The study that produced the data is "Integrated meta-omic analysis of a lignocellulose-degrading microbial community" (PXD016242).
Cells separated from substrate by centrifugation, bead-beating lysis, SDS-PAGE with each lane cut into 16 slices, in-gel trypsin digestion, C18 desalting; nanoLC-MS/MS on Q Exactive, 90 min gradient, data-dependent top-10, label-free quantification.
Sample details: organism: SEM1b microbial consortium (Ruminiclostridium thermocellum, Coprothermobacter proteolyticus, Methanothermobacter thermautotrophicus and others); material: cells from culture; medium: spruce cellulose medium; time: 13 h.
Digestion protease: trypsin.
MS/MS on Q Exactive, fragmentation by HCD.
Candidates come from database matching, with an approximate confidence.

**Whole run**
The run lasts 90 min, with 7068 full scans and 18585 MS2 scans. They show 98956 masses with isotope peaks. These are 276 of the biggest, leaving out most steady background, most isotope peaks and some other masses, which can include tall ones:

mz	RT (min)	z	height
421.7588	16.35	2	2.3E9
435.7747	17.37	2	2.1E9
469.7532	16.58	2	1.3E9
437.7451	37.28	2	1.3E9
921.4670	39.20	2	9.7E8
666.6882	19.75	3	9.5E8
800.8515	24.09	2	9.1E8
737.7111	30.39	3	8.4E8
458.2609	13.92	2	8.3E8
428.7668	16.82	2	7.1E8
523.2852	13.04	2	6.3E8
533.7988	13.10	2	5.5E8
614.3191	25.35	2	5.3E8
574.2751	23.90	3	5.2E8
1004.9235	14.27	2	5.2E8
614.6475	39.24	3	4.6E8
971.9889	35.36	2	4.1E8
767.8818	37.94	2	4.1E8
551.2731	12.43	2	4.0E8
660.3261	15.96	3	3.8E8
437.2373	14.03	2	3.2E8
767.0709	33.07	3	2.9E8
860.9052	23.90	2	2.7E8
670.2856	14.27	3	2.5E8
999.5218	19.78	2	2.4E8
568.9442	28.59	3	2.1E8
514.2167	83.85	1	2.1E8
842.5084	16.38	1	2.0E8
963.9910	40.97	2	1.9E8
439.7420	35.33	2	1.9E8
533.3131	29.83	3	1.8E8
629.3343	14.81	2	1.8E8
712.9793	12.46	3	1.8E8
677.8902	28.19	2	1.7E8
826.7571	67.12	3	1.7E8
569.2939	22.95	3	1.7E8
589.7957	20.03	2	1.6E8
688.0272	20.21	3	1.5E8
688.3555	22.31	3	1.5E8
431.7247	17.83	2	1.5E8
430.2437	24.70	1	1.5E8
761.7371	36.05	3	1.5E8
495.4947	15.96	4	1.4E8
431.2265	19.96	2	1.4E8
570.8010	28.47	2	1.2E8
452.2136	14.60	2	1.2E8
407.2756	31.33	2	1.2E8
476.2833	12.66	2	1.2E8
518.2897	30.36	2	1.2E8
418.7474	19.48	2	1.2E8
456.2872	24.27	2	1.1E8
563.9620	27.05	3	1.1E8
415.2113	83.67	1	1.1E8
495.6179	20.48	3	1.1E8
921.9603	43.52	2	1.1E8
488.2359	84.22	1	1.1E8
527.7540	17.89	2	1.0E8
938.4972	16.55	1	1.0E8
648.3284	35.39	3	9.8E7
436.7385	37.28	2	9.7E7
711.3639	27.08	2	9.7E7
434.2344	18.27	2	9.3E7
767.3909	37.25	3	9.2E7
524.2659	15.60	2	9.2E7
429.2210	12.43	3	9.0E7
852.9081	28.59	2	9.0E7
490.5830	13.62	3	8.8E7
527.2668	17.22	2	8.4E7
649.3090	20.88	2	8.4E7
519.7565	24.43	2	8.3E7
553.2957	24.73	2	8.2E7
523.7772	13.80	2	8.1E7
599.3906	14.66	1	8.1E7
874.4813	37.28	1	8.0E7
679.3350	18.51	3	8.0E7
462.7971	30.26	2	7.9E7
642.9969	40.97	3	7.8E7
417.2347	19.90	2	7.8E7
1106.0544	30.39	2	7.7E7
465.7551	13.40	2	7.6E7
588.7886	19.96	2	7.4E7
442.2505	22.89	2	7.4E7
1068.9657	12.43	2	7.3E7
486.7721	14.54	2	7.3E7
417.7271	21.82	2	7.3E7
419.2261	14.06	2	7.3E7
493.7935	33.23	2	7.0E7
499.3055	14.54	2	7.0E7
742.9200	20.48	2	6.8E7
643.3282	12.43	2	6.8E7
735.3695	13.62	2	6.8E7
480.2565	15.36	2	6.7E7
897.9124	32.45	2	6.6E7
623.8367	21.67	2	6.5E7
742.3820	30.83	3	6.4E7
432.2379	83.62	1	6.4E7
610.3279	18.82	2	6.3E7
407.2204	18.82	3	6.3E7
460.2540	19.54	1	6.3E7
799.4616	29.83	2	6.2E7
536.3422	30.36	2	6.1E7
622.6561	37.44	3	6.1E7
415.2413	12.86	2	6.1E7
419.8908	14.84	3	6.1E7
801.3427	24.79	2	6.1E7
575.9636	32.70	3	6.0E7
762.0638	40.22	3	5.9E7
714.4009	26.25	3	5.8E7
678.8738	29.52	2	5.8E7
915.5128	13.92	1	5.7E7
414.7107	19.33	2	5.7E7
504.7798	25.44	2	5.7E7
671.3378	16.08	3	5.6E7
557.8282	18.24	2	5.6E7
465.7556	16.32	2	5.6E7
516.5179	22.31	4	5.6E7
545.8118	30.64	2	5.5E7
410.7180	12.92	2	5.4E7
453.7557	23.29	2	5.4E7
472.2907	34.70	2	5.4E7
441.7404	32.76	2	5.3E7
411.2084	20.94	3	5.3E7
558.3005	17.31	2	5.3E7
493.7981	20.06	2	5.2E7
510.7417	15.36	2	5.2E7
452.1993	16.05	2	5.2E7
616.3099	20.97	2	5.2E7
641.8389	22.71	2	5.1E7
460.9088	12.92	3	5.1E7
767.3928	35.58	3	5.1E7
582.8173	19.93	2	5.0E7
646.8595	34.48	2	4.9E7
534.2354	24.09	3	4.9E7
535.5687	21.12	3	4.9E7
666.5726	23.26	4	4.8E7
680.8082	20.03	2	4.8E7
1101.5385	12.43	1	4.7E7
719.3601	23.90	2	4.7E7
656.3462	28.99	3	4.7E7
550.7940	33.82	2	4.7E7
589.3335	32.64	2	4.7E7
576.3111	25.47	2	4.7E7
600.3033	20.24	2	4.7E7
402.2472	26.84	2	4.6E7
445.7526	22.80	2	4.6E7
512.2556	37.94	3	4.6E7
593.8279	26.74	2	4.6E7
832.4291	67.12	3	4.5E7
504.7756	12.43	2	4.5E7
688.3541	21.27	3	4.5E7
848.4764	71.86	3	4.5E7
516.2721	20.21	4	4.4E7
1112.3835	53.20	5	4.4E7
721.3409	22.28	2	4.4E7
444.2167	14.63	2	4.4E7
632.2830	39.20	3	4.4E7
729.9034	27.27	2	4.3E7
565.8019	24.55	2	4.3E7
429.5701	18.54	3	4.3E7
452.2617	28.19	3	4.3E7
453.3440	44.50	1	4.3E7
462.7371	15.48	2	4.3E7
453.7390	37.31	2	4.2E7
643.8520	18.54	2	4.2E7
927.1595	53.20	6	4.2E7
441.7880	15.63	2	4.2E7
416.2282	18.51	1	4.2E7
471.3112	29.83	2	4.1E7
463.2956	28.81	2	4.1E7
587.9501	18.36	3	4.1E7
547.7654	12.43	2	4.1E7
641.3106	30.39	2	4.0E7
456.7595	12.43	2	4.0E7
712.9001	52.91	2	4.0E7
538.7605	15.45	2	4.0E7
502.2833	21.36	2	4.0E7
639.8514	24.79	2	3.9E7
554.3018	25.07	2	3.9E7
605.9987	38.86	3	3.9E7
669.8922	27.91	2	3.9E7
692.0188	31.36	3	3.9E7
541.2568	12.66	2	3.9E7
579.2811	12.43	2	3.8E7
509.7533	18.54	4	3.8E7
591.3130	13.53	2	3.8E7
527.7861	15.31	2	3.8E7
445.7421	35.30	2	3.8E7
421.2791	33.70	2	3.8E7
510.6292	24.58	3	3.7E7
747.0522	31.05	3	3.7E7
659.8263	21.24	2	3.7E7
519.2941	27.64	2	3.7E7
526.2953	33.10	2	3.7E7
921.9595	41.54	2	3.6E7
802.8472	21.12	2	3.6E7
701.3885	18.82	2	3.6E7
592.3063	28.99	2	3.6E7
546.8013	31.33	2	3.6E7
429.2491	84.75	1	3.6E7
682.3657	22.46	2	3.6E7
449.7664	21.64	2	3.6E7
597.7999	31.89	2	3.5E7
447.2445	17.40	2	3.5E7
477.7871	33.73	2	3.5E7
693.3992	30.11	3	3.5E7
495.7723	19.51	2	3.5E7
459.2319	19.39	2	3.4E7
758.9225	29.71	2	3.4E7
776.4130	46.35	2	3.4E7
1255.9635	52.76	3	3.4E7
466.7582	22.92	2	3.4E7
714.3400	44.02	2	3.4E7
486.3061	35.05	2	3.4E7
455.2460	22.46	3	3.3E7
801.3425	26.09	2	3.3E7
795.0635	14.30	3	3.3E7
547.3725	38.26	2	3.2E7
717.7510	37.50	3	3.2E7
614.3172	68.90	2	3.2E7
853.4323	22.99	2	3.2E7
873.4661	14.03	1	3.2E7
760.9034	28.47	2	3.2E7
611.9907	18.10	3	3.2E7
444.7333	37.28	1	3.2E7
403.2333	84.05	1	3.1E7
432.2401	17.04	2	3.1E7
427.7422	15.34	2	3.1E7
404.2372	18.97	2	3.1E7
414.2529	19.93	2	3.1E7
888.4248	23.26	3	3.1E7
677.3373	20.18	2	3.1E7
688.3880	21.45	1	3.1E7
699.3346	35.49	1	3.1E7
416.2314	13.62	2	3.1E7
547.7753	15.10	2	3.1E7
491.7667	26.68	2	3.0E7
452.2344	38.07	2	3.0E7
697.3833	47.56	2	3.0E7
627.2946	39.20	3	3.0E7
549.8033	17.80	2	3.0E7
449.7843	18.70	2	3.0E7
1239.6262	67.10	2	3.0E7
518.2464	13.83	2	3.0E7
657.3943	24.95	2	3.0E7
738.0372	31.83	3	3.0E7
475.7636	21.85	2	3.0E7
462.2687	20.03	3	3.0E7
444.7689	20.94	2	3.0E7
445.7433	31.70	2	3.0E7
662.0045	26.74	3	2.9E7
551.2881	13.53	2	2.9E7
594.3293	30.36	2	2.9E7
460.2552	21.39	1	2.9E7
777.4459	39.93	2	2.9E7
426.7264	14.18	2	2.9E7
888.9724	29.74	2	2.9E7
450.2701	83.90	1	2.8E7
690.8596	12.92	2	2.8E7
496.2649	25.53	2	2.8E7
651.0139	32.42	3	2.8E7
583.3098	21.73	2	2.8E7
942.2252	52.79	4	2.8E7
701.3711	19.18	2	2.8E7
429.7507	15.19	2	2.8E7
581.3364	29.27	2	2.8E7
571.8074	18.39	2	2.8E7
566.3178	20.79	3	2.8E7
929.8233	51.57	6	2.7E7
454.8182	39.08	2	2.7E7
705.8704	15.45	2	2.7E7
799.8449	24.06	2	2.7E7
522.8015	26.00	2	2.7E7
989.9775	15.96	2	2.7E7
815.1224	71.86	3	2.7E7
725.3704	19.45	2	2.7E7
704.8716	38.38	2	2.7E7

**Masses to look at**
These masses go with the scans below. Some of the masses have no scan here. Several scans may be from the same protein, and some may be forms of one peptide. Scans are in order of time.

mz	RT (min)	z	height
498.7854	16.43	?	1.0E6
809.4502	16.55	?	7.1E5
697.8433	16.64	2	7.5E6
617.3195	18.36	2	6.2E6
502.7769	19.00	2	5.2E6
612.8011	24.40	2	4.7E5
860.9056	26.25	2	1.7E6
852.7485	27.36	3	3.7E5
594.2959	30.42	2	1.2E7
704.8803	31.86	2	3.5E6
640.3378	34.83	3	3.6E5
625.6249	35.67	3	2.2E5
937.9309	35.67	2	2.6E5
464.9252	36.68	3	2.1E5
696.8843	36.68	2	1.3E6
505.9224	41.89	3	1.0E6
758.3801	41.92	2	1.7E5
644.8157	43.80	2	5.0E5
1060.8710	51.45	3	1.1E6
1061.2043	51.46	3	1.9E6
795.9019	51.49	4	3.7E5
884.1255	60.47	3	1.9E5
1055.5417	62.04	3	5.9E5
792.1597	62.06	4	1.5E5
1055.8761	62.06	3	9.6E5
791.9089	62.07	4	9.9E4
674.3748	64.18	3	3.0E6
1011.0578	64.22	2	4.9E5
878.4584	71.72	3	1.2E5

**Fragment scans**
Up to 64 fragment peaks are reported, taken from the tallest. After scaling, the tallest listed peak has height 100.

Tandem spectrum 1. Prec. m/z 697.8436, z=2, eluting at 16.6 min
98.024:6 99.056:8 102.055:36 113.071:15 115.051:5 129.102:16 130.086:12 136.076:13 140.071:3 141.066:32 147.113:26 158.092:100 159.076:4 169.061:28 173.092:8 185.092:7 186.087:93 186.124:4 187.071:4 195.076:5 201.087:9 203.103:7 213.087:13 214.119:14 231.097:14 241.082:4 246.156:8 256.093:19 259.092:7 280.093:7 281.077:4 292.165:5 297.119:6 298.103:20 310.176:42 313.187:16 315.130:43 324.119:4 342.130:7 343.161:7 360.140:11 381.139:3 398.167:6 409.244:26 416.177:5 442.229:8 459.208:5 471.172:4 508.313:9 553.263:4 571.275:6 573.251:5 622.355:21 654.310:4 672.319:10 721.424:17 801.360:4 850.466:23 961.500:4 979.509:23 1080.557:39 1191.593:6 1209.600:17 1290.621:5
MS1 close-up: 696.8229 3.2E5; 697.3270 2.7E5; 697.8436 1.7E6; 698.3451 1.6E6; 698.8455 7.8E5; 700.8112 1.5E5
Annotation:
mz,ion
147.113,y1
310.176,y2
409.244,y3
508.313,y4
622.355,y5
721.424,y6
850.466,y7
979.509,y8
1080.557,y9
1209.600,y10
186.087,b2
315.130,b3
416.177,b4
129.102,y1-H2O
130.086,y1-NH3
292.165,y2-H2O
961.500,y8-H2O
1191.593,y10-H2O
169.061,b2-NH3
297.119,b3-H2O
298.103,b3-NH3
398.167,b4-H2O
158.092,a2
173.092,int AE-CO
186.124,int VN-CO
201.087,int AE
203.103,int ET-CO
213.087,int ET-H2O
214.119,int VN
231.097,int ET
241.082,int EE-H2O
259.092,int EE
313.187,int VNV
342.130,int ETE-H2O
343.161,int EVN
360.140,int ETE
442.229,int EVNV
459.208,int TEEV
102.055,immonium E
136.076,immonium Y
Putative IDs:
1. NAETEEVNVVYK: 99%
Protein: Ribosome hibernation promoting factor (hpf, L7VMA1, Thermoclostridium stercorarium)

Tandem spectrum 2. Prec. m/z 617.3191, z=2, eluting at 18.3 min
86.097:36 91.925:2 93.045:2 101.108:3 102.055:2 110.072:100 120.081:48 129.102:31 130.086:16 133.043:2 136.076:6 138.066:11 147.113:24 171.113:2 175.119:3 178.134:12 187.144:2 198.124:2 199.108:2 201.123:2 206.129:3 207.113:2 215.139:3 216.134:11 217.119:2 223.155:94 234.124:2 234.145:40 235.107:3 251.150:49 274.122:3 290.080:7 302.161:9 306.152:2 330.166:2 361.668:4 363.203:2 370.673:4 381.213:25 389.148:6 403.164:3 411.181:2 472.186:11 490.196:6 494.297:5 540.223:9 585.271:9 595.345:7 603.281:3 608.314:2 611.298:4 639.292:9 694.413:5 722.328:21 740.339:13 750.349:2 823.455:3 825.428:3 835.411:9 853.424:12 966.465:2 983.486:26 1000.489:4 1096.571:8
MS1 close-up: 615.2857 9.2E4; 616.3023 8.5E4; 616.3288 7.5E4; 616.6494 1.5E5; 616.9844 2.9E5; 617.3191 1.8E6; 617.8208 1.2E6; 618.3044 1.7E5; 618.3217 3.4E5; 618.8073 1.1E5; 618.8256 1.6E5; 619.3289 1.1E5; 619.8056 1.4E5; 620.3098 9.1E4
Annotation:
mz,ion
147.113,y1
234.145,y2
381.213,y3
494.297,y4
595.345,y5
694.413,y6
823.455,y7
983.486,y8
1096.571,y9
251.150,b2
411.181,b3
540.223,b4
639.292,b5
740.339,b6
370.673,b6++
853.424,b7
1000.489,b8
129.102,y1-H2O
130.086,y1-NH3
216.134,y2-H2O
217.119,y2-NH3
363.203,y3-H2O
966.465,y8-NH3
722.328,b6-H2O
361.668,b6-H2O++
835.411,b7-H2O
223.155,a2
611.298,a5
825.428,a7
608.314,precursor-H2O++
187.144,int TI-CO
201.123,int VT
207.113,int FS-CO
215.139,int TI
235.107,int FS
274.122,int IC[Carbamidomethyl]
290.080,int C[Carbamidomethyl]E
330.166,int EVT
389.148,int C[Carbamidomethyl]EV
403.164,int IC[Carbamidomethyl]E
490.196,int C[Carbamidomethyl]EVT
86.097,immonium L/I
101.108,immonium K
102.055,immonium E
110.072,immonium H
120.081,immonium F
133.043,immonium C(cam)
Putative IDs:
1. HIC[Carbamidomethyl]EVTIFSK: 99%
Protein: Ribosome hibernation promoting factor (hpf, L7VMA1, Thermoclostridium stercorarium)

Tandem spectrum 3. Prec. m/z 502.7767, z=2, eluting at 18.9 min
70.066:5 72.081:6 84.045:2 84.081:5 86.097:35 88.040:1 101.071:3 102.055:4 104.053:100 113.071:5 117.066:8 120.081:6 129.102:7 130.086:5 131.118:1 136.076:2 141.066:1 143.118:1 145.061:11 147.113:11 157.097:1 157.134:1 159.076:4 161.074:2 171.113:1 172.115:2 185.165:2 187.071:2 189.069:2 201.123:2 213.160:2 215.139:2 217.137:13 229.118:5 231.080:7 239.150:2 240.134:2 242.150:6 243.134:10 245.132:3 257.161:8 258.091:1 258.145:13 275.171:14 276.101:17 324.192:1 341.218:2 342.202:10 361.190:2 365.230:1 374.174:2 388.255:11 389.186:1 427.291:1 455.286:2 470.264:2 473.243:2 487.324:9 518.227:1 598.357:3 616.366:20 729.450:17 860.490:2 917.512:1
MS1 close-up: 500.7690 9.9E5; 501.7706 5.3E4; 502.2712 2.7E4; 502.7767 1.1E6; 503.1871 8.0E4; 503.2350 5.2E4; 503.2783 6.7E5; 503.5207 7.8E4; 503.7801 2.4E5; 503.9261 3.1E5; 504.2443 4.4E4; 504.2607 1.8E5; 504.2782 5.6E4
Annotation:
mz,ion
147.113,y1
275.171,y2
388.255,y3
487.324,y4
616.366,y5
729.450,y6
365.230,y6++
860.490,y7
917.512,y8
145.061,b2
276.101,b3
389.186,b4
518.227,b5
129.102,y1-H2O
130.086,y1-NH3
257.161,y2-H2O
258.145,y2-NH3
598.357,y5-H2O
258.091,b3-H2O
117.066,a2
361.190,a4
161.074,int GM-CO
185.165,int VI-CO
189.069,int GM
201.123,int EV-CO
213.160,int VI
215.139,int IE-CO
217.137,int MI-CO
229.118,int EV
242.150,int IQ
243.134,int IE
245.132,int MI
324.192,int IEV-H2O
341.218,int VIQ
342.202,int IEV
374.174,int MIE
455.286,int IEVI
470.264,int EVIQ
473.243,int MIEV
72.081,immonium V
84.045,immonium E-H2O
84.081,immonium K-NH3
86.097,immonium L/I
101.071,immonium Q
102.055,immonium E
104.053,immonium M
Putative IDs:
1. SGMIEVIQK: 99%
Protein: Imidazole glycerol phosphate synthase subunit HisH (hisH, A3DJF5, Acetivibrio thermocellus)

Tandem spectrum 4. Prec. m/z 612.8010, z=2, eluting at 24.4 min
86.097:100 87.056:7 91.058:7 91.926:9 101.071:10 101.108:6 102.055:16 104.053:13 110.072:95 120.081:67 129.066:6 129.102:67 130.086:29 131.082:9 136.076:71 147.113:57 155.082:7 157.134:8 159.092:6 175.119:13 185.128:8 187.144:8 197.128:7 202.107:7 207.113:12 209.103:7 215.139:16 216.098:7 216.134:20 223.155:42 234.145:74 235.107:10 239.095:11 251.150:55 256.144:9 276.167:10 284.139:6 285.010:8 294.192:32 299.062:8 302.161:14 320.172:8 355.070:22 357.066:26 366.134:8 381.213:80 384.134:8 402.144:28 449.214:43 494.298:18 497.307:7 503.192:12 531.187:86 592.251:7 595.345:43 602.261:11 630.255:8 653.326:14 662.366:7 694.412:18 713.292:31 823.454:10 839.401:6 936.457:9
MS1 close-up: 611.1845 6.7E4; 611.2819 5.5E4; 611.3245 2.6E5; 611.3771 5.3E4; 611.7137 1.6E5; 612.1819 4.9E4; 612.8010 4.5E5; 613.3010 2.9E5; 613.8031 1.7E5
Against scan 2, this peptide measures about 9.04 Da lighter. The peaks in common include that scan's b2, y1, y2, y3, y4, y5, y6 and y7. Shifted by that mass: that scan's b3 to 402.144, b4 to 531.187, b5 to 630.255.
Annotation:
mz,ion
147.113,y1
234.145,y2
381.213,y3
494.298,y4
595.345,y5
694.412,y6
823.454,y7
251.150,b2
402.144,b3
531.187,b4
630.255,b5
129.102,y1-H2O
130.086,y1-NH3
216.134,y2-H2O
384.134,b3-H2O
713.292,b6-H2O
223.155,a2
503.192,a4
602.261,a5
187.144,int TI-CO
197.128,int TI-H2O
207.113,int FS-CO
215.139,int TI
235.107,int FS
86.097,immonium L/I
101.108,immonium K
102.055,immonium E
110.072,immonium H
120.081,immonium F
Putative IDs:
1. HIC[Trioxidation]EVTIFSK: 90%
Protein: Ribosome hibernation promoting factor (hpf, L7VMA1, Thermoclostridium stercorarium)

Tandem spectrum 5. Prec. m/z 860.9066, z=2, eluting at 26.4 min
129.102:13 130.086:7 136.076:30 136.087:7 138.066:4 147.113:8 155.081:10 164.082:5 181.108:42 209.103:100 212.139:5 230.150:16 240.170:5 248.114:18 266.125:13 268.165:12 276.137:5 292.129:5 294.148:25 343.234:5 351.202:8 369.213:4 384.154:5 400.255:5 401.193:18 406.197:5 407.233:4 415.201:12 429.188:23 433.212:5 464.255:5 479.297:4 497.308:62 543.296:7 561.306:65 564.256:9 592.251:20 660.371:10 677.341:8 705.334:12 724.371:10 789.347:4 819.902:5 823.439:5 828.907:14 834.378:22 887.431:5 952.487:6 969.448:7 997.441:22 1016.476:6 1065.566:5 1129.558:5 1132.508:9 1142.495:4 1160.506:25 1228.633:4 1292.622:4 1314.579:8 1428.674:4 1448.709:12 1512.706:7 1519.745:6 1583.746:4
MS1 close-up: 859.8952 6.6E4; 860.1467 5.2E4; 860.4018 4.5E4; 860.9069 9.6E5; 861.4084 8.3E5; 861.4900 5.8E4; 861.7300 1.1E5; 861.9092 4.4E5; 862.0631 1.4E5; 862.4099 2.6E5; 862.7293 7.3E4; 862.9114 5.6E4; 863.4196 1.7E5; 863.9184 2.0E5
Annotation: none
Putative IDs: no confident match

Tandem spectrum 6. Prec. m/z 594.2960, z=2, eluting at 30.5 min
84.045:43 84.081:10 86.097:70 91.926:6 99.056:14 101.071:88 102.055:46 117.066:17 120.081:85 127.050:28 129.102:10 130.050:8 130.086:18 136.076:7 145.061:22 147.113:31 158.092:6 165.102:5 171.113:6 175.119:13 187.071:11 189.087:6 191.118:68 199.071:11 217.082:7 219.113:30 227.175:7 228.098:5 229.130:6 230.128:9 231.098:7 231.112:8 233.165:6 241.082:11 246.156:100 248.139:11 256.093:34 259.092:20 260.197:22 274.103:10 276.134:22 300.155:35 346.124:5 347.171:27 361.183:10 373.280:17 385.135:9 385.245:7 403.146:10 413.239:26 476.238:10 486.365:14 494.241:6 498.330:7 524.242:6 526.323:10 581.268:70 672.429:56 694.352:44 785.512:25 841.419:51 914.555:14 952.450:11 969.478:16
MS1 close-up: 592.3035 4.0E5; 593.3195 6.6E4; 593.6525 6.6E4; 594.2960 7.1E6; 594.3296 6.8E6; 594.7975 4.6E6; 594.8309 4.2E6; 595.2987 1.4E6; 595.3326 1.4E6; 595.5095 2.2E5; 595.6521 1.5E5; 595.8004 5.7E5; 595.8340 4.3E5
Annotation:
mz,ion
175.119,y1
246.156,y2
361.183,y3
524.242,y4
581.268,y5
694.352,y6
841.419,y7
969.478,y8
219.113,b2
347.171,b3
494.241,b4
158.092,y1-NH3
229.130,y2-NH3
952.450,y8-NH3
191.118,a2
171.113,int IG
187.071,int DA
248.139,int FQ-CO
276.134,int FQ
84.045,immonium Q-NH3
86.097,immonium L/I
101.071,immonium Q
120.081,immonium F
136.076,immonium Y
Putative IDs:
1. AFQFIGYDAR: 99%
Protein: Imidazole glycerol phosphate synthase subunit HisH (hisH, A3DJF5, Acetivibrio thermocellus)

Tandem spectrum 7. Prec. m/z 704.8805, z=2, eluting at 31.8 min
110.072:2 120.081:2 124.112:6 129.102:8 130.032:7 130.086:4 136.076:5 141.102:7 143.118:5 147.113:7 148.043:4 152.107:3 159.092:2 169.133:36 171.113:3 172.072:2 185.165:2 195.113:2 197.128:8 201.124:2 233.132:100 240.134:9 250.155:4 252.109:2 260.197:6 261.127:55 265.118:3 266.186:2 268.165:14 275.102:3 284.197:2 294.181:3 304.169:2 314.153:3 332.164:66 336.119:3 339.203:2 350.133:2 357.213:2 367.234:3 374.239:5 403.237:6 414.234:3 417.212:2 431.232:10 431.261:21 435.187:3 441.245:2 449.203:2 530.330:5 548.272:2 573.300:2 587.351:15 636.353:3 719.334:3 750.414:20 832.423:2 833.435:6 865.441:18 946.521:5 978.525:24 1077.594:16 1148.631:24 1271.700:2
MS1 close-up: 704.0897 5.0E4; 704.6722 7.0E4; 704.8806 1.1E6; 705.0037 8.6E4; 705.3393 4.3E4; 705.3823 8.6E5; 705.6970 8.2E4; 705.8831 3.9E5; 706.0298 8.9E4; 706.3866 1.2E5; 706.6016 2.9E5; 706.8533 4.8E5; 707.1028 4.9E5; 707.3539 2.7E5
Annotation:
mz,ion
147.113,y1
260.197,y2
374.239,y3
431.261,y4
530.330,y5
587.351,y6
294.181,y6++
750.414,y7
865.441,y8
978.525,y9
1077.594,y10
1148.631,y11
261.127,b2
332.164,b3
431.232,b4
129.102,y1-H2O
130.086,y1-NH3
357.213,y3-NH3
414.234,y4-NH3
197.128,b2-CH4SO
268.165,b3-CH4SO
314.153,b3-H2O
367.234,b4-CH4SO
233.132,a2
304.169,a3
403.237,a4
143.118,int AV-CO
171.113,int AV
172.072,int GN
284.197,int IAV
336.119,int DYG
435.187,int DYGV
449.203,int IDYG
136.076,immonium Y
Putative IDs:
1. M[Oxidation]IAVIDYGVGNLK: 99%
Protein: Imidazole glycerol phosphate synthase subunit HisH (hisH, A3DJF5, Acetivibrio thermocellus)

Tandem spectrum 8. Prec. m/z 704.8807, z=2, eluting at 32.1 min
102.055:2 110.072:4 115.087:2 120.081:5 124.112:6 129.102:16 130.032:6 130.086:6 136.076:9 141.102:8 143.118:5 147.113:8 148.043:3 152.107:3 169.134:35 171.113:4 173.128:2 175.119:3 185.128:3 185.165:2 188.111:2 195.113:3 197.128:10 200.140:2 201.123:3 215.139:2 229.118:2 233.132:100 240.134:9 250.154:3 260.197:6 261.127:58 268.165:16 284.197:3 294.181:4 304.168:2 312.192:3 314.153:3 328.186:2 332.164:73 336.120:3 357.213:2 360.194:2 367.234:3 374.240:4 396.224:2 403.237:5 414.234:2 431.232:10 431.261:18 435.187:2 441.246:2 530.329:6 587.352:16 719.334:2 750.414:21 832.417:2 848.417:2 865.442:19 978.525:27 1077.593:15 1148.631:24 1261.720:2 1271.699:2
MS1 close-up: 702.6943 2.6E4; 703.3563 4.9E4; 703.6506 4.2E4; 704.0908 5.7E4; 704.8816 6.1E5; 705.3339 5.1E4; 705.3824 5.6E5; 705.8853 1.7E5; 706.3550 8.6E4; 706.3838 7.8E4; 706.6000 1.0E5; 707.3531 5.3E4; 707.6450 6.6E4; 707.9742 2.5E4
Same precursor as scan 7 and at about the same time. Recurring here: scan 7's y5, y6, y6++, y7, y8, y9, y10 and y11.
Annotation:
mz,ion
147.113,y1
260.197,y2
374.240,y3
431.261,y4
530.329,y5
587.352,y6
294.181,y6++
750.414,y7
865.442,y8
978.525,y9
1077.593,y10
1148.631,y11
1261.720,y12
261.127,b2
332.164,b3
431.232,b4
129.102,y1-H2O
130.086,y1-NH3
357.213,y3-NH3
414.234,y4-NH3
848.417,y8-NH3
197.128,b2-CH4SO
268.165,b3-CH4SO
314.153,b3-H2O
367.234,b4-CH4SO
233.132,a2
304.168,a3
403.237,a4
143.118,int AV-CO
171.113,int AV
185.128,int IA
201.123,int ID-CO
229.118,int ID
284.197,int IAV
328.186,int VID
336.120,int DYG
435.187,int DYGV
136.076,immonium Y
Putative IDs:
1. M[Oxidation]IAVIDYGVGNLK: 99%
Protein: Imidazole glycerol phosphate synthase subunit HisH (hisH, A3DJF5, Acetivibrio thermocellus)

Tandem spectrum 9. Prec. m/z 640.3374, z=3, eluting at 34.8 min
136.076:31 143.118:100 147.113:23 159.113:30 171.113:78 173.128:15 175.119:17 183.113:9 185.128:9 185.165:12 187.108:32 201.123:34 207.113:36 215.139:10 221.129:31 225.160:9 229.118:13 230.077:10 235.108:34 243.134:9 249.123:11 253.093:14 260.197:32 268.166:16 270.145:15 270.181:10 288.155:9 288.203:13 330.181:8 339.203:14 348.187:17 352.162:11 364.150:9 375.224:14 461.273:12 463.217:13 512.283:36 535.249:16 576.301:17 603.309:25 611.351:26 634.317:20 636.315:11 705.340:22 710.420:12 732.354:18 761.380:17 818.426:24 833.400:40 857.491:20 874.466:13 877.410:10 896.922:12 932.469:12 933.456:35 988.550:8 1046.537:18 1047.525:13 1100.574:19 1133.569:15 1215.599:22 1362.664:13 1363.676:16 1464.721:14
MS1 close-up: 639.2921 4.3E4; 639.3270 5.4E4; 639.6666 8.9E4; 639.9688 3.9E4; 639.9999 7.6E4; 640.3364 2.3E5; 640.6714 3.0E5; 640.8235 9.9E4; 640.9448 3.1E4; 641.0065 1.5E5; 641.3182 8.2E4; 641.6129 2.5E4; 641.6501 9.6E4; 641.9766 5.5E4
Annotation:
mz,ion
147.113,y1
260.197,y2
375.224,y3
512.283,y4
611.351,y5
710.420,y6
857.491,y7
1100.574,y9
1215.599,y10
1362.664,y11
171.113,b2
270.181,b3
339.203,b4-H2O
143.118,a2
270.145,int SVT-H2O
288.155,int SVT
352.162,int VHD
364.150,int TFD
463.217,int VTFD
1363.676,y11 isotope
Putative IDs:
1. AVVSVTFDNEFVVHDIK: 99%
Protein: Putative septation protein SpoVG (spoVG, A3DIP8, Acetivibrio thermocellus)

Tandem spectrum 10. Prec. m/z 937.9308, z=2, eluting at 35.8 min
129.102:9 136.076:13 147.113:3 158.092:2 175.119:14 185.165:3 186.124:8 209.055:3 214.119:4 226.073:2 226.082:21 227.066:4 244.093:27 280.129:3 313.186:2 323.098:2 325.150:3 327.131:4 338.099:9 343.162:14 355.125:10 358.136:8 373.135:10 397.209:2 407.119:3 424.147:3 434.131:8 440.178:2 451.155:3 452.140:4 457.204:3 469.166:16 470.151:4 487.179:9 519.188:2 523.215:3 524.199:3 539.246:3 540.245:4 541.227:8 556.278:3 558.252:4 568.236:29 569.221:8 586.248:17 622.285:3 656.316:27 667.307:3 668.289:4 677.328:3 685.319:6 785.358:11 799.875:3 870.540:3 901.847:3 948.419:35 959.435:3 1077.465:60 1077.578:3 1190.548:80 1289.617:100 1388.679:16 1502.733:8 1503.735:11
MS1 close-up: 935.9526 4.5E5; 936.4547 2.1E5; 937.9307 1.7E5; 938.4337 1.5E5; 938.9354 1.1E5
Annotation:
mz,ion
175.119,y1
656.316,y5
785.358,y6
948.419,y7
1077.465,y8
1190.548,y9
1289.617,y10
1388.679,y11
1502.733,y12
244.093,b2
373.135,b3
487.179,b4
586.248,b5
685.319,b6
158.092,y1-NH3
226.082,b2-H2O
227.066,b2-NH3
355.125,b3-H2O
469.166,b4-H2O
470.151,b4-NH3
568.236,b5-H2O
569.221,b5-NH3
667.307,b6-H2O
668.289,b6-NH3
558.252,a5
186.124,int NV-CO
214.119,int NV
313.186,int NVV
325.150,int ENV-H2O
343.162,int ENV
358.136,int NEN
457.204,int NENV
136.076,immonium Y
1503.735,y12 isotope
Putative IDs:
1. ENENVVIEYEGNYFR: 99%
Protein: Ribosome maturation factor RimP (rimP, B5Y930, Coprothermobacter proteolyticus)

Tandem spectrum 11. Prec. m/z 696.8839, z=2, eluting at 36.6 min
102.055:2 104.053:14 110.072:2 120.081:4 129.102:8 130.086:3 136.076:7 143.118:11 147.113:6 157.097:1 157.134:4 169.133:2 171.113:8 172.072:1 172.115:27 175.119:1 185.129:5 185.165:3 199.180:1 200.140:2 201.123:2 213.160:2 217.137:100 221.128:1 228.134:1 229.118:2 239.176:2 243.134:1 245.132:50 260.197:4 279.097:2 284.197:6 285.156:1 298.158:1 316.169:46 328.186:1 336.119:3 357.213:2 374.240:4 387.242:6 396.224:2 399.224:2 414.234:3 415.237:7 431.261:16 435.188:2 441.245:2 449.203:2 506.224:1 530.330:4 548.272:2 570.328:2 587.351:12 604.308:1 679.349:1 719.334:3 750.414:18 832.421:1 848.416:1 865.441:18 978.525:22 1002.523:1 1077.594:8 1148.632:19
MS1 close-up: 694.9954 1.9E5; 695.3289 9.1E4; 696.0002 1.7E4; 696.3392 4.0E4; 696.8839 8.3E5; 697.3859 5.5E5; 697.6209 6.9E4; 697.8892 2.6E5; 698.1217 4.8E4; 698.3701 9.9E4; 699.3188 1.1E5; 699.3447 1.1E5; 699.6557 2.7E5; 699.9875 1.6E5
Compared with scan 7, the neutral mass is about 15.99 Da lighter. Shared peaks include that scan's y4, y5, y6, y7, y8, y9, y10 and y11. Moved by the same mass: that scan's b2 to 245.132, b3 to 316.169, b4 to 415.237.
Annotation:
mz,ion
147.113,y1
260.197,y2
374.240,y3
431.261,y4
530.330,y5
587.351,y6
750.414,y7
865.441,y8
978.525,y9
1077.594,y10
1148.632,y11
245.132,b2
316.169,b3
415.237,b4
129.102,y1-H2O
130.086,y1-NH3
357.213,y3-NH3
414.234,y4-NH3
570.328,y6-NH3
848.416,y8-NH3
298.158,b3-H2O
217.137,a2
387.242,a4
143.118,int AV-CO
157.097,int GV
157.134,int IA-CO
171.113,int AV
172.072,int GN
185.129,int IA
185.165,int VI-CO
200.140,int NL-CO
201.123,int ID-CO
213.160,int VI
228.134,int NL
229.118,int ID
279.097,int DY
284.197,int IAV
285.156,int GNL
328.186,int VID
336.119,int DYG
399.224,int AVID
435.188,int DYGV
449.203,int IDYG
104.053,immonium M
136.076,immonium Y
Putative IDs:
1. MIAVIDYGVGNLK: 99%
Protein: Imidazole glycerol phosphate synthase subunit HisH (hisH, A3DJF5, Acetivibrio thermocellus)

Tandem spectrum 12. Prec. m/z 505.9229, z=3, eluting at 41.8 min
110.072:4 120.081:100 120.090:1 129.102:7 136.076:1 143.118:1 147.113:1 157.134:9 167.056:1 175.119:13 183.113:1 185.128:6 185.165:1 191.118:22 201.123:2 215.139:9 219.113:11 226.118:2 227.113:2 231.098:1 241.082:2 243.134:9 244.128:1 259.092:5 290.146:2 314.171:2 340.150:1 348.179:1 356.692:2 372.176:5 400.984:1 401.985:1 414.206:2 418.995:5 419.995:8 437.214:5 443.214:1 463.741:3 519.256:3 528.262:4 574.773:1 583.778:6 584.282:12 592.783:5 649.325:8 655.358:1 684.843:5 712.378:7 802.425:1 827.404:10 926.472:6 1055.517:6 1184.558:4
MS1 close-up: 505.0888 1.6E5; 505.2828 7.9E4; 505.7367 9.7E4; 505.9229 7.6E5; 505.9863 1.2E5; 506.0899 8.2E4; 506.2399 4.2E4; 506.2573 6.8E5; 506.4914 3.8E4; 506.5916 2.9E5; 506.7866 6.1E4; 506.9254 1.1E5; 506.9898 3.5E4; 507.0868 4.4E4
Annotation:
mz,ion
175.119,y1
290.146,y2
437.214,y3
584.282,y4
712.378,y5
356.692,y5++
827.404,y6
414.206,y6++
926.472,y7
463.741,y7++
1055.517,y8
528.262,y8++
1184.558,y9
592.783,y9++
649.325,y10++
684.843,y11++
219.113,b2
348.179,y5-NH3++
519.256,y8-H2O++
583.778,y9-H2O++
191.118,a2
157.134,int AL-CO
185.128,int AL
215.139,int LE-CO
231.098,int EE-CO
241.082,int EE-H2O
243.134,int LE
244.128,int DK
259.092,int EE
314.171,int ALE
372.176,int LEE
443.214,int ALEE
120.081,immonium F
Putative IDs:
1. FALEEVDKFFDR: 99%
Protein: TVP38/TMEM64 family membrane protein (SAMN05660923_02835, A0A1H3E5M0, Tepidimicrobium xylanilyticum)

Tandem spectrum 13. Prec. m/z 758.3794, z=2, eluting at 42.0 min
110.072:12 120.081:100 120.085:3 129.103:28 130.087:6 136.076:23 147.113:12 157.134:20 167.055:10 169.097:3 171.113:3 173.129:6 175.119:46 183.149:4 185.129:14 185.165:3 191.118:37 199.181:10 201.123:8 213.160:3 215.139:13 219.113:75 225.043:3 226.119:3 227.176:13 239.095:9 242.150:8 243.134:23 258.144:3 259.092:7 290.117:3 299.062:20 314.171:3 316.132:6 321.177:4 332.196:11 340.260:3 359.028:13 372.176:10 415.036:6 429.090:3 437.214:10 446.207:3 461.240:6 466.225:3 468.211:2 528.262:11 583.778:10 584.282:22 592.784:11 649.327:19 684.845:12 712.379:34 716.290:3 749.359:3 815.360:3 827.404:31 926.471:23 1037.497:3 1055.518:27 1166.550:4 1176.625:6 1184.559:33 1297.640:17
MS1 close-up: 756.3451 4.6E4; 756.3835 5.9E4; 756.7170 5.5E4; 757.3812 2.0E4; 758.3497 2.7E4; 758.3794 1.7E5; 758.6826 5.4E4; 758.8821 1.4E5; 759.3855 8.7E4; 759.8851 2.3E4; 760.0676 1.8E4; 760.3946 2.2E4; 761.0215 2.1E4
The same neutral mass as scan 12, in a different charge state and at about the same time. Shared peaks include scan 12's y6, y7, y8, y8++, y9, y9++, y10++ and y11++.
Annotation:
mz,ion
175.119,y1
437.214,y3
584.282,y4
712.379,y5
827.404,y6
926.471,y7
1055.518,y8
528.262,y8++
1184.559,y9
592.784,y9++
1297.640,y10
649.327,y10++
684.845,y11++
219.113,b2
332.196,b3
461.240,b4
1037.497,y8-H2O
1166.550,y9-H2O
583.778,y9-H2O++
191.118,a2
157.134,int AL-CO
185.129,int AL
215.139,int LE-CO
243.134,int LE
259.092,int EE
314.171,int ALE
372.176,int LEE
120.081,immonium F
Putative IDs:
1. FALEEVDKFFDR: 99%
Protein: TVP38/TMEM64 family membrane protein (SAMN05660923_02835, A0A1H3E5M0, Tepidimicrobium xylanilyticum)

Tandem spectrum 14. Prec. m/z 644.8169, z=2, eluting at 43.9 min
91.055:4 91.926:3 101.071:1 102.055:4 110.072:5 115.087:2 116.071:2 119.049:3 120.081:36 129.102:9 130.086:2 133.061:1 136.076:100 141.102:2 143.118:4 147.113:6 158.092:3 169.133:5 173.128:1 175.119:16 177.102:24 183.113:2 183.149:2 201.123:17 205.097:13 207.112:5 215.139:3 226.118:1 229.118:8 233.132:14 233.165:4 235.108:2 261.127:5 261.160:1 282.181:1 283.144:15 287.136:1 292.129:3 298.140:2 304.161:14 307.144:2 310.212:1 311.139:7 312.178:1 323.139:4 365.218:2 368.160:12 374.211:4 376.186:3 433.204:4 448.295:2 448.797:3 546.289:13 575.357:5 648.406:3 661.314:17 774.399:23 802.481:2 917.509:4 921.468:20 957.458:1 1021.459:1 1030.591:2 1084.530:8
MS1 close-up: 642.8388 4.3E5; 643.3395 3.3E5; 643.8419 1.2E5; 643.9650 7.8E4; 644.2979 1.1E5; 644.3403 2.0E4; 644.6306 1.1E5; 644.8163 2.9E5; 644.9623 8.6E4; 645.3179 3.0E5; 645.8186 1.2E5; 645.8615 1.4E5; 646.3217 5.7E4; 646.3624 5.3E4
Annotation:
mz,ion
175.119,y1
304.161,y2
433.204,y3
546.289,y4
661.314,y5
774.399,y6
921.468,y7
1084.530,y8
205.097,b2
368.160,b3
158.092,y1-NH3
287.136,y2-NH3
177.102,a2
201.123,int ID-CO
229.118,int ID
233.165,int FI-CO
261.160,int FI
283.144,int FY-CO
311.139,int FY
376.186,int FID
102.055,immonium E
120.081,immonium F
136.076,immonium Y
Putative IDs:
1. GFYFIDLEER: 99%
Protein: Ribosome maturation factor RimP (rimP, B5Y930, Coprothermobacter proteolyticus)

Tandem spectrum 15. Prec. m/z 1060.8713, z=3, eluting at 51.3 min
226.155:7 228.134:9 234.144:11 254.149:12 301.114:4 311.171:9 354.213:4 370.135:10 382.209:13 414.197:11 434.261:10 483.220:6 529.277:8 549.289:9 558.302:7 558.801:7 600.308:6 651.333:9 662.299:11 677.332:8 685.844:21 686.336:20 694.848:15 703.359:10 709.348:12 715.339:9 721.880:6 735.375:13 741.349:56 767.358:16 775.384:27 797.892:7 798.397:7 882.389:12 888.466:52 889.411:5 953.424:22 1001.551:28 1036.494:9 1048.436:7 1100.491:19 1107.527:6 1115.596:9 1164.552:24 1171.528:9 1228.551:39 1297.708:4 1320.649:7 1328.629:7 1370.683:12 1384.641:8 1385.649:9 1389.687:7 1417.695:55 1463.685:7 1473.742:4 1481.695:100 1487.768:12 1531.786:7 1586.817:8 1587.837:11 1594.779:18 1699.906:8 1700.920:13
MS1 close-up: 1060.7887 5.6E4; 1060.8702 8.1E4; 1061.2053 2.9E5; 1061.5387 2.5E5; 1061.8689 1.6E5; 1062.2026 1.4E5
Annotation:
mz,ion
234.144,y2
434.261,y4
549.289,y5
767.358,y7
882.389,y8
953.424,y9
1100.491,y10
1171.528,y11
1228.551,y12
1384.641,y14
1481.695,y15
741.349,y15++
1594.779,y16
797.892,y16++
662.299,b6
775.384,b7
888.466,b8
1001.551,b9
1115.596,b10
558.302,b10++
651.333,b12++
694.848,b13++
1487.768,b14
1586.817,b15
1699.906,b16
1417.695,b28++
703.359,y7-CH4SO
1036.494,y10-CH4SO
1107.527,y11-CH4SO
1164.552,y12-CH4SO
1320.649,y14-CH4SO
1463.685,y15-H2O
709.348,y15-CH4SO++
1370.683,b13-H2O
685.844,b13-H2O++
686.336,b13-NH3++
735.375,b14-H2O++
228.134,int LN
254.149,int PGV
301.114,int NAD
311.171,int PGVG
382.209,int PGVGA
414.197,int LNAD
529.277,int PGVGAF
558.801,b10++ isotope
798.397,y16++ isotope
1385.649,y14 isotope
1700.920,b16 isotope
Putative IDs:
1. TTSDKELILNADSVVLPGVGAFADAM[Oxidation]DSLSK: 99%
Protein: Imidazole glycerol phosphate synthase subunit HisH (hisH, A3DJF5, Acetivibrio thermocellus)

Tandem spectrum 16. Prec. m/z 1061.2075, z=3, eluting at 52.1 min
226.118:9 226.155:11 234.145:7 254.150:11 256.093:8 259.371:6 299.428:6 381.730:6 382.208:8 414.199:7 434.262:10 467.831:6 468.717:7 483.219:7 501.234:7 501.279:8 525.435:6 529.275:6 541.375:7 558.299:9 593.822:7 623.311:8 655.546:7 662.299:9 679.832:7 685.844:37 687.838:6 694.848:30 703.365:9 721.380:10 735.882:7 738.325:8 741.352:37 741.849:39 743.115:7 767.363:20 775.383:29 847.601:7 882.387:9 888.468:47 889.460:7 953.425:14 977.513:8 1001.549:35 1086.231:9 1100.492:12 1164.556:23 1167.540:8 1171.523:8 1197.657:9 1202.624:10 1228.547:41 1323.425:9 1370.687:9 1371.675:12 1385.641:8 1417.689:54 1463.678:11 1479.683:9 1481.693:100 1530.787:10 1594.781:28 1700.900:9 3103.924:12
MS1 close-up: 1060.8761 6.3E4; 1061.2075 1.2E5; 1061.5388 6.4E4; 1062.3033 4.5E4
Annotation:
mz,ion
234.145,y2
434.262,y4
767.363,y7
882.387,y8
953.425,y9
1100.492,y10
1171.523,y11
1228.547,y12
1481.693,y15
741.352,y15++
1594.781,y16
662.299,b6
775.383,b7
888.468,b8
1001.549,b9
501.279,b9++
558.299,b10++
593.822,b11++
694.848,b13++
1417.689,b28++
703.365,y7-CH4SO
1164.556,y12-CH4SO
1463.678,y15-H2O
1530.787,y16-CH4SO
1370.687,b13-H2O
1371.675,b13-NH3
685.844,b13-H2O++
254.150,int PGV
382.208,int PGVGA
414.199,int LNAD
529.275,int PGVGAF
741.849,y15++ isotope
Putative IDs:
1. TTSDKELILNADSVVLPGVGAFADAM[Oxidation]DSLSK via the M+1 peak: 99%
Protein: Imidazole glycerol phosphate synthase subunit HisH (hisH, A3DJF5, Acetivibrio thermocellus)

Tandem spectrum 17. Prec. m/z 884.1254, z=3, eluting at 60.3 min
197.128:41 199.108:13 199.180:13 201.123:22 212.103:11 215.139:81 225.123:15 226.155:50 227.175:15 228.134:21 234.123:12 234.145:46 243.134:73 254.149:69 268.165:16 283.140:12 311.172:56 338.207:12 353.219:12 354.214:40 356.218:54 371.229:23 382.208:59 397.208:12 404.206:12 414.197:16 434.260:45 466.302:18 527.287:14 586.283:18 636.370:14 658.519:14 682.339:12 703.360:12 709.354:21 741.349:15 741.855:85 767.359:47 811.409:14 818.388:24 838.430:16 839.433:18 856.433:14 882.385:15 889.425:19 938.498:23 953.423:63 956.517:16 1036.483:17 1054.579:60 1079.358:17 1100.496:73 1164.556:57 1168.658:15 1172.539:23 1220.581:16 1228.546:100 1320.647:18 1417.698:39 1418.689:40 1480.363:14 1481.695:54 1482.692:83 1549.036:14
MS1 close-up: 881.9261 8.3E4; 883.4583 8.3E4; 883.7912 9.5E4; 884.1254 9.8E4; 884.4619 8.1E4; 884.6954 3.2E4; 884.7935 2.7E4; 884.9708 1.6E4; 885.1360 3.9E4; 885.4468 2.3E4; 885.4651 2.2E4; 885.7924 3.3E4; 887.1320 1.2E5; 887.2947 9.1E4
Annotation:
mz,ion
234.145,y2
434.260,y4
767.359,y7
882.385,y8
953.423,y9
1100.496,y10
1228.546,y12
1481.695,y15
741.349,y15++
243.134,b2
356.218,b3
856.433,b8
1054.579,b10
703.360,y7-CH4SO
818.388,y8-CH4SO
889.425,y9-CH4SO
1164.556,y12-CH4SO
1320.647,y14-CH4SO
1417.698,y15-CH4SO
709.354,y15-CH4SO++
225.123,b2-H2O
338.207,b3-H2O
636.370,b6-H2O
838.430,b8-H2O
215.139,a2
199.180,int LI-CO
201.123,int SL
227.175,int LI
228.134,int LN
254.149,int PGV
268.165,int LPG
311.172,int PGVG
382.208,int PGVGA
414.197,int LNAD
741.855,y15++ isotope
839.433,b8-H2O isotope
1418.689,y15-CH4SO isotope
1482.692,y15 isotope
Putative IDs:
1. ELILNADSVVLPGVGAFADAM[Oxidation]DSLSK via the M+2 peak: 90%
Protein: Imidazole glycerol phosphate synthase subunit HisH (hisH, A3DJF5, Acetivibrio thermocellus)

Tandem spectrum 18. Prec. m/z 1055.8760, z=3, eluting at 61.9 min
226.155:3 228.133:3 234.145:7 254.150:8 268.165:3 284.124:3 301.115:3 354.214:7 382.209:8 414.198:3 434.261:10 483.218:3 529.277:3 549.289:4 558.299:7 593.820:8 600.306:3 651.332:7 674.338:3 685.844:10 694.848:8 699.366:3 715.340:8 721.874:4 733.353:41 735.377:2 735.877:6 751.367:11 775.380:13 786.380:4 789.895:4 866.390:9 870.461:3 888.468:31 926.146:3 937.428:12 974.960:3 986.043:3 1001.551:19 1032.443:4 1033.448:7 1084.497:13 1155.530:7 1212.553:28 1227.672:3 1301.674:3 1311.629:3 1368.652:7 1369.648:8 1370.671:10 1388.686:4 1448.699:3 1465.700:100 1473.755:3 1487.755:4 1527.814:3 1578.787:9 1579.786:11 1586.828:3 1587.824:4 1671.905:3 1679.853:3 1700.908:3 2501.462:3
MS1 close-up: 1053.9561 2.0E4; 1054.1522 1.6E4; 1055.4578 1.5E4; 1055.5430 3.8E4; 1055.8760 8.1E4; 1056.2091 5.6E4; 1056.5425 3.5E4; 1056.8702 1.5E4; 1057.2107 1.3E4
Annotation:
mz,ion
234.145,y2
434.261,y4
549.289,y5
751.367,y7
866.390,y8
937.428,y9
1084.497,y10
1155.530,y11
1212.553,y12
1311.629,y13
1368.652,y14
1465.700,y15
733.353,y15++
1578.787,y16
789.895,y16++
775.380,b7
888.468,b8
1001.551,b9
558.299,b10++
593.820,b11++
651.332,b12++
1388.686,b13
694.848,b13++
1487.755,b14
1586.828,b15
870.461,b8-H2O
1370.671,b13-H2O
685.844,b13-H2O++
735.377,b14-H2O++
735.877,b14-NH3++
228.133,int LN
254.150,int PGV
268.165,int LPG
301.115,int NAD
382.209,int PGVGA
414.198,int LNAD
529.277,int PGVGAF
1369.648,y14 isotope
1579.786,y16 isotope
1587.824,b15 isotope
Putative IDs:
1. TTSDKELILNADSVVLPGVGAFADAMDSLSK via the M+1 peak: 99%
Protein: Imidazole glycerol phosphate synthase subunit HisH (hisH, A3DJF5, Acetivibrio thermocellus)

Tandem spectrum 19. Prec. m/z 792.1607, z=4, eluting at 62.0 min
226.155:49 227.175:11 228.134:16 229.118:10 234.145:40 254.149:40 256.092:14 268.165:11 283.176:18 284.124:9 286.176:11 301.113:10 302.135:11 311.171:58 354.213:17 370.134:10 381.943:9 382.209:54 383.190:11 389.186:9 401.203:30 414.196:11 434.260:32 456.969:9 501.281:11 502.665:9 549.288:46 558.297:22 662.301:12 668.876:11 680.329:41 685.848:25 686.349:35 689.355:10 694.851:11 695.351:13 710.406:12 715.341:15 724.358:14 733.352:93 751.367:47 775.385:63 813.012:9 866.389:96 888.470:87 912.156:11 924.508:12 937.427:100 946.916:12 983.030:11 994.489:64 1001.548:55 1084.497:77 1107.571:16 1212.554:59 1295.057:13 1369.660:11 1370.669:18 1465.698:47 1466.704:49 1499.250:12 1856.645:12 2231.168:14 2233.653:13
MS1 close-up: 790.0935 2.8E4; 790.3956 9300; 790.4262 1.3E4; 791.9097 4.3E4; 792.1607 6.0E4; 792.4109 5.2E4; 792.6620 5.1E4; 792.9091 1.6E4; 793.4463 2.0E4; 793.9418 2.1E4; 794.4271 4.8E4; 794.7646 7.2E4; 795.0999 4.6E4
Annotation:
mz,ion
234.145,y2
434.260,y4
549.288,y5
680.329,y6
751.367,y7
866.389,y8
937.427,y9
1084.497,y10
1212.554,y12
1465.698,y15
733.352,y15++
662.301,b6
775.385,b7
888.470,b8
1001.548,b9
501.281,b9++
558.297,b10++
694.851,b13++
724.358,y15-H2O++
1370.669,b13-H2O
685.848,b13-H2O++
227.175,int LI
228.134,int LN
254.149,int PGV
268.165,int LPG
284.124,int DSV-H2O
286.176,int SVV
301.113,int NAD
302.135,int DSV
311.171,int PGVG
382.209,int PGVGA
401.203,int DSVV
414.196,int LNAD
686.349,b13-H2O++ isotope
695.351,b13++ isotope
1466.704,y15 isotope
Putative IDs:
1. TTSDKELILNADSVVLPGVGAFADAMDSLSK via the M+1 peak: 99%
Protein: Imidazole glycerol phosphate synthase subunit HisH (hisH, A3DJF5, Acetivibrio thermocellus)

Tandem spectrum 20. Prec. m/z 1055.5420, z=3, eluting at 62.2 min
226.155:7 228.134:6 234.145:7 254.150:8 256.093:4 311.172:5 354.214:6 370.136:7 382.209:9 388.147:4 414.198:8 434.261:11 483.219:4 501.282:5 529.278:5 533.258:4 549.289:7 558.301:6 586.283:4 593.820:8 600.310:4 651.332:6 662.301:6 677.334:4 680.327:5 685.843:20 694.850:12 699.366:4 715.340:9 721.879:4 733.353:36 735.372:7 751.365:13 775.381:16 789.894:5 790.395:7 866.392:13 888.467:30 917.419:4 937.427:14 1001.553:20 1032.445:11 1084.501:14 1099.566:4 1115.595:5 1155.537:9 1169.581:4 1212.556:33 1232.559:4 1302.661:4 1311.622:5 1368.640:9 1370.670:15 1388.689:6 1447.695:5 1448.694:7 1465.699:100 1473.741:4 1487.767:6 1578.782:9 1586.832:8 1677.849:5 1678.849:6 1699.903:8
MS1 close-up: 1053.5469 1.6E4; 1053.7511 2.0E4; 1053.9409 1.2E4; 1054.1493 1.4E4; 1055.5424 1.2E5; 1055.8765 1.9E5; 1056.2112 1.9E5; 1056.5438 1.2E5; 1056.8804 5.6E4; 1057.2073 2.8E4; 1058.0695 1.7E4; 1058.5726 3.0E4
Compared with scan 15, this peptide measures about 15.99 Da lighter. Recurring here: scan 15's b12++, b13++, b14, b15, b16, y2, y4 and y5. Shifted by that mass: scan 15's y7 to 751.365, y8 to 866.392, y9 to 937.427, y10 to 1084.501, y11 to 1155.537.
Annotation:
mz,ion
234.145,y2
434.261,y4
549.289,y5
680.327,y6
751.365,y7
866.392,y8
937.427,y9
1084.501,y10
1155.537,y11
1212.556,y12
1311.622,y13
1368.640,y14
1465.699,y15
733.353,y15++
1578.782,y16
789.894,y16++
1677.849,y17
533.258,b5
662.301,b6
775.381,b7
888.467,b8
1001.553,b9
501.282,b9++
1115.595,b10
558.301,b10++
593.820,b11++
651.332,b12++
1388.689,b13
694.850,b13++
1487.767,b14
1586.832,b15
1699.903,b16
1447.695,y15-H2O
1370.670,b13-H2O
685.843,b13-H2O++
735.372,b14-H2O++
228.134,int LN
254.150,int PGV
311.172,int PGVG
382.209,int PGVGA
388.147,int NADS
414.198,int LNAD
529.278,int PGVGAF
790.395,y16++ isotope
1448.694,y15-H2O isotope
1678.849,y17 isotope
Putative IDs:
1. TTSDKELILNADSVVLPGVGAFADAMDSLSK: 99%
Protein: Imidazole glycerol phosphate synthase subunit HisH (hisH, A3DJF5, Acetivibrio thermocellus)

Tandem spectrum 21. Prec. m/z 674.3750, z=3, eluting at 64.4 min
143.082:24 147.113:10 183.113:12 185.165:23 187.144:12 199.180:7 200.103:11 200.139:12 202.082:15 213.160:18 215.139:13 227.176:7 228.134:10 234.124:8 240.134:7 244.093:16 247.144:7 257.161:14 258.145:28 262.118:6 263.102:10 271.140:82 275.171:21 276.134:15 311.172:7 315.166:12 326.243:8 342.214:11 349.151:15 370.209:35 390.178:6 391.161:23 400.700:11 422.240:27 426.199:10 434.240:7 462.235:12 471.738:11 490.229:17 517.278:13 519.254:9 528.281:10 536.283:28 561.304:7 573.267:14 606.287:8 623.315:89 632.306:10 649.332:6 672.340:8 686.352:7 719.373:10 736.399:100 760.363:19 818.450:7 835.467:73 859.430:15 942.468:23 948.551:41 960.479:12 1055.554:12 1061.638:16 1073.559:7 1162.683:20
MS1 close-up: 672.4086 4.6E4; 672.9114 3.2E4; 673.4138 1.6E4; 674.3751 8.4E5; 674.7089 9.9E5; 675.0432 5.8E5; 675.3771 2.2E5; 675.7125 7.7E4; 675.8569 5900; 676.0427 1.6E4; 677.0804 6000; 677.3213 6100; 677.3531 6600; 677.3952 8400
Annotation:
mz,ion
147.113,y1
275.171,y2
422.240,y3
536.283,y4
623.315,y5
736.399,y6
835.467,y7
948.551,y8
1061.638,y9
1162.683,y10
143.082,b2
271.140,b3
370.209,b4
517.278,b5
632.306,b6
760.363,b7
859.430,b8
960.479,b9
1073.559,b10
257.161,y2-H2O
258.145,y2-NH3
519.254,y4-NH3
606.287,y5-NH3
719.373,y6-NH3
942.468,b9-H2O
1055.554,b10-H2O
342.214,a4
185.165,int LV-CO
187.144,int TL-CO
199.180,int LL-CO
200.103,int AQ
200.139,int QV-CO
202.082,int SN
213.160,int LV
215.139,int TL
227.176,int LL
228.134,int QV
234.124,int NF-CO
244.093,int DQ
247.144,int VF
262.118,int NF
263.102,int FD
276.134,int FQ
315.166,int LSN
326.243,int LLV
349.151,int SNF
390.178,int NFQ
391.161,int FDQ
462.235,int LSNF
490.229,int QVFD
Putative IDs:
1. AAQVFDQVTLLVLSNFQK: 75%
2. something else: 25%

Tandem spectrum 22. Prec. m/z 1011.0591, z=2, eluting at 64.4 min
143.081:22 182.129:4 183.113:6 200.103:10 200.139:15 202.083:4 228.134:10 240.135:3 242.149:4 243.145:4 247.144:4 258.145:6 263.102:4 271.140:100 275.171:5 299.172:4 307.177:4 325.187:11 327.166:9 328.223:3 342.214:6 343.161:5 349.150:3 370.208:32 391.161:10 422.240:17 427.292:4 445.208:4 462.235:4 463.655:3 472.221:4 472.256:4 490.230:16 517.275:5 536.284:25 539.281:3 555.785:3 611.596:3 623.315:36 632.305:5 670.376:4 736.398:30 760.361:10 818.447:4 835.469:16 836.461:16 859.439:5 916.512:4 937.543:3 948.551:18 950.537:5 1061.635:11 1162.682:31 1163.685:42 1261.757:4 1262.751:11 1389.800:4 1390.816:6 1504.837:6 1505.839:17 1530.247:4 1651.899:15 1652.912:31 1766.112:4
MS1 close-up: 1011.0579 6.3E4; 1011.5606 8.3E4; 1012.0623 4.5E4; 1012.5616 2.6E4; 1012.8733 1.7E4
Annotation:
mz,ion
275.171,y2
422.240,y3
536.284,y4
623.315,y5
736.398,y6
835.469,y7
948.551,y8
1061.635,y9
1162.682,y10
1261.757,y11
1389.800,y12
1504.837,y13
1651.899,y14
143.081,b2
271.140,b3
370.208,b4
517.275,b5
632.305,b6
760.361,b7
859.439,b8
258.145,y2-NH3
818.447,y7-NH3
243.145,a3
342.214,a4
200.103,int AQ
200.139,int QV-CO
202.083,int SN
228.134,int QV
247.144,int VF
263.102,int FD
299.172,int AQV
328.223,int TLL
343.161,int DQV
349.150,int SNF
391.161,int FDQ
427.292,int VTLL
462.235,int LSNF
490.230,int QVFD
1163.685,y10 isotope
Putative IDs:
1. AAQVFDQVTLLVLSNFQK: 75%
2. something else: 25%

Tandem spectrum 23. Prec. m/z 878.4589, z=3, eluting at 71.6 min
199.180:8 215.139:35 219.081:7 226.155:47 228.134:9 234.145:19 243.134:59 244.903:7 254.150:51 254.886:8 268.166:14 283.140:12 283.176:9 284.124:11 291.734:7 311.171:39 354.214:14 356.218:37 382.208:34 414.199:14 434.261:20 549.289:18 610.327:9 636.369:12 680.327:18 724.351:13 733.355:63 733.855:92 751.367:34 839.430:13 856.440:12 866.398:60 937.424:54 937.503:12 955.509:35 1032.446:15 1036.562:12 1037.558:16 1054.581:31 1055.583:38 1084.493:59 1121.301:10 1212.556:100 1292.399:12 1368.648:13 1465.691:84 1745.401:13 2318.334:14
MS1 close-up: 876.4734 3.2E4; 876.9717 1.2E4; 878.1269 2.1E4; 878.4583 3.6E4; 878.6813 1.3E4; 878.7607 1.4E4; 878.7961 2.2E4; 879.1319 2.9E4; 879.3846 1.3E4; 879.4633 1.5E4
Annotation:
mz,ion
234.145,y2
434.261,y4
549.289,y5
680.327,y6
751.367,y7
866.398,y8
937.424,y9
1084.493,y10
1212.556,y12
1368.648,y14
1465.691,y15
733.355,y15++
839.430,y17++
243.134,b2
356.218,b3
856.440,b8
955.509,b9
1054.581,b10
724.351,y15-H2O++
636.369,b6-H2O
937.503,b9-H2O
1036.562,b10-H2O
1037.558,b10-NH3
215.139,a2
228.134,int LN
254.150,int PGV
268.166,int LPG
311.171,int PGVG
382.208,int PGVGA
414.199,int LNAD
733.855,y15++ isotope
1055.583,b10 isotope
Putative IDs:
1. ELILNADSVVLPGVGAFADAMDSLSK via the M+1 peak: 99%
Protein: Imidazole glycerol phosphate synthase subunit HisH (hisH, A3DJF5, Acetivibrio thermocellus)

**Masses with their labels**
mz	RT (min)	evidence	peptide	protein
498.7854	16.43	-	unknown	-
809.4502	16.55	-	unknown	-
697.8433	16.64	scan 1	NAETEEVNVVYK	hpf
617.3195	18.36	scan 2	HIC[Carbamidomethyl]EVTIFSK	hpf
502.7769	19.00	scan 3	SGMIEVIQK	hisH
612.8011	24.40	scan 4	HIC[Trioxidation]EVTIFSK	hpf
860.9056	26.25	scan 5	unknown	-
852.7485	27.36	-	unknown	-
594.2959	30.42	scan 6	AFQFIGYDAR	hisH
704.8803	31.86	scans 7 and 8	M[Oxidation]IAVIDYGVGNLK	hisH
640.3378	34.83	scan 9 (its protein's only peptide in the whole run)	AVVSVTFDNEFVVHDIK	spoVG (rests on one peptide)
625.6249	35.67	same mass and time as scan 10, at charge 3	ENENVVIEYEGNYFR	rimP
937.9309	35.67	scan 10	ENENVVIEYEGNYFR	rimP
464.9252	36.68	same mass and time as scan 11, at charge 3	MIAVIDYGVGNLK	hisH
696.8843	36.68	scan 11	MIAVIDYGVGNLK	hisH
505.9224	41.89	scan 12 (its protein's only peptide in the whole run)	FALEEVDKFFDR	TVP38/TMEM64 family membrane protein (A0A1H3E5M0) (rests on one peptide)
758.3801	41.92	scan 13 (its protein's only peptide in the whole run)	FALEEVDKFFDR	TVP38/TMEM64 family membrane protein (A0A1H3E5M0) (rests on one peptide)
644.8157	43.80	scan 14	GFYFIDLEER	rimP
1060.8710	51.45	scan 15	TTSDKELILNADSVVLPGVGAFADAM[Oxidation]DSLSK	hisH
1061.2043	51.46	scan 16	TTSDKELILNADSVVLPGVGAFADAM[Oxidation]DSLSK via the M+1 peak	hisH
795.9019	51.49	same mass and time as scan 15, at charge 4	TTSDKELILNADSVVLPGVGAFADAM[Oxidation]DSLSK	hisH
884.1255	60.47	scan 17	ELILNADSVVLPGVGAFADAM[Oxidation]DSLSK via the M+2 peak	hisH
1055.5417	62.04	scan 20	TTSDKELILNADSVVLPGVGAFADAMDSLSK	hisH
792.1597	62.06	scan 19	TTSDKELILNADSVVLPGVGAFADAMDSLSK via the M+1 peak	hisH
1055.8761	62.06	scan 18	TTSDKELILNADSVVLPGVGAFADAMDSLSK via the M+1 peak	hisH
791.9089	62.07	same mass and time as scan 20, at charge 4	TTSDKELILNADSVVLPGVGAFADAMDSLSK	hisH
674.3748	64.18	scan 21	AAQVFDQVTLLVLSNFQK (uncertain)	-
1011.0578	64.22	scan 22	AAQVFDQVTLLVLSNFQK (uncertain)	-
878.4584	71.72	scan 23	ELILNADSVVLPGVGAFADAMDSLSK via the M+1 peak	hisH

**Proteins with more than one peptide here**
- Scans 1, 2 and 4: 2 peptides of Ribosome hibernation promoting factor (hpf, L7VMA1, Thermoclostridium stercorarium). These scans cover residues 48-57 and 151-162 of its 175 residues.
- Scans 3, 6, 7, 8, 11, 15, 16, 17, 18, 19, 20 and 23: 5 peptides of Imidazole glycerol phosphate synthase subunit HisH (hisH, A3DJF5, Acetivibrio thermocellus). These scans cover residues 1-13 and 18-67 of its 204 residues.
- Scans 10 and 14: 2 peptides of Ribosome maturation factor RimP (rimP, B5Y930, Coprothermobacter proteolyticus). These scans cover residues 22-31 and 123-137 of its 169 residues.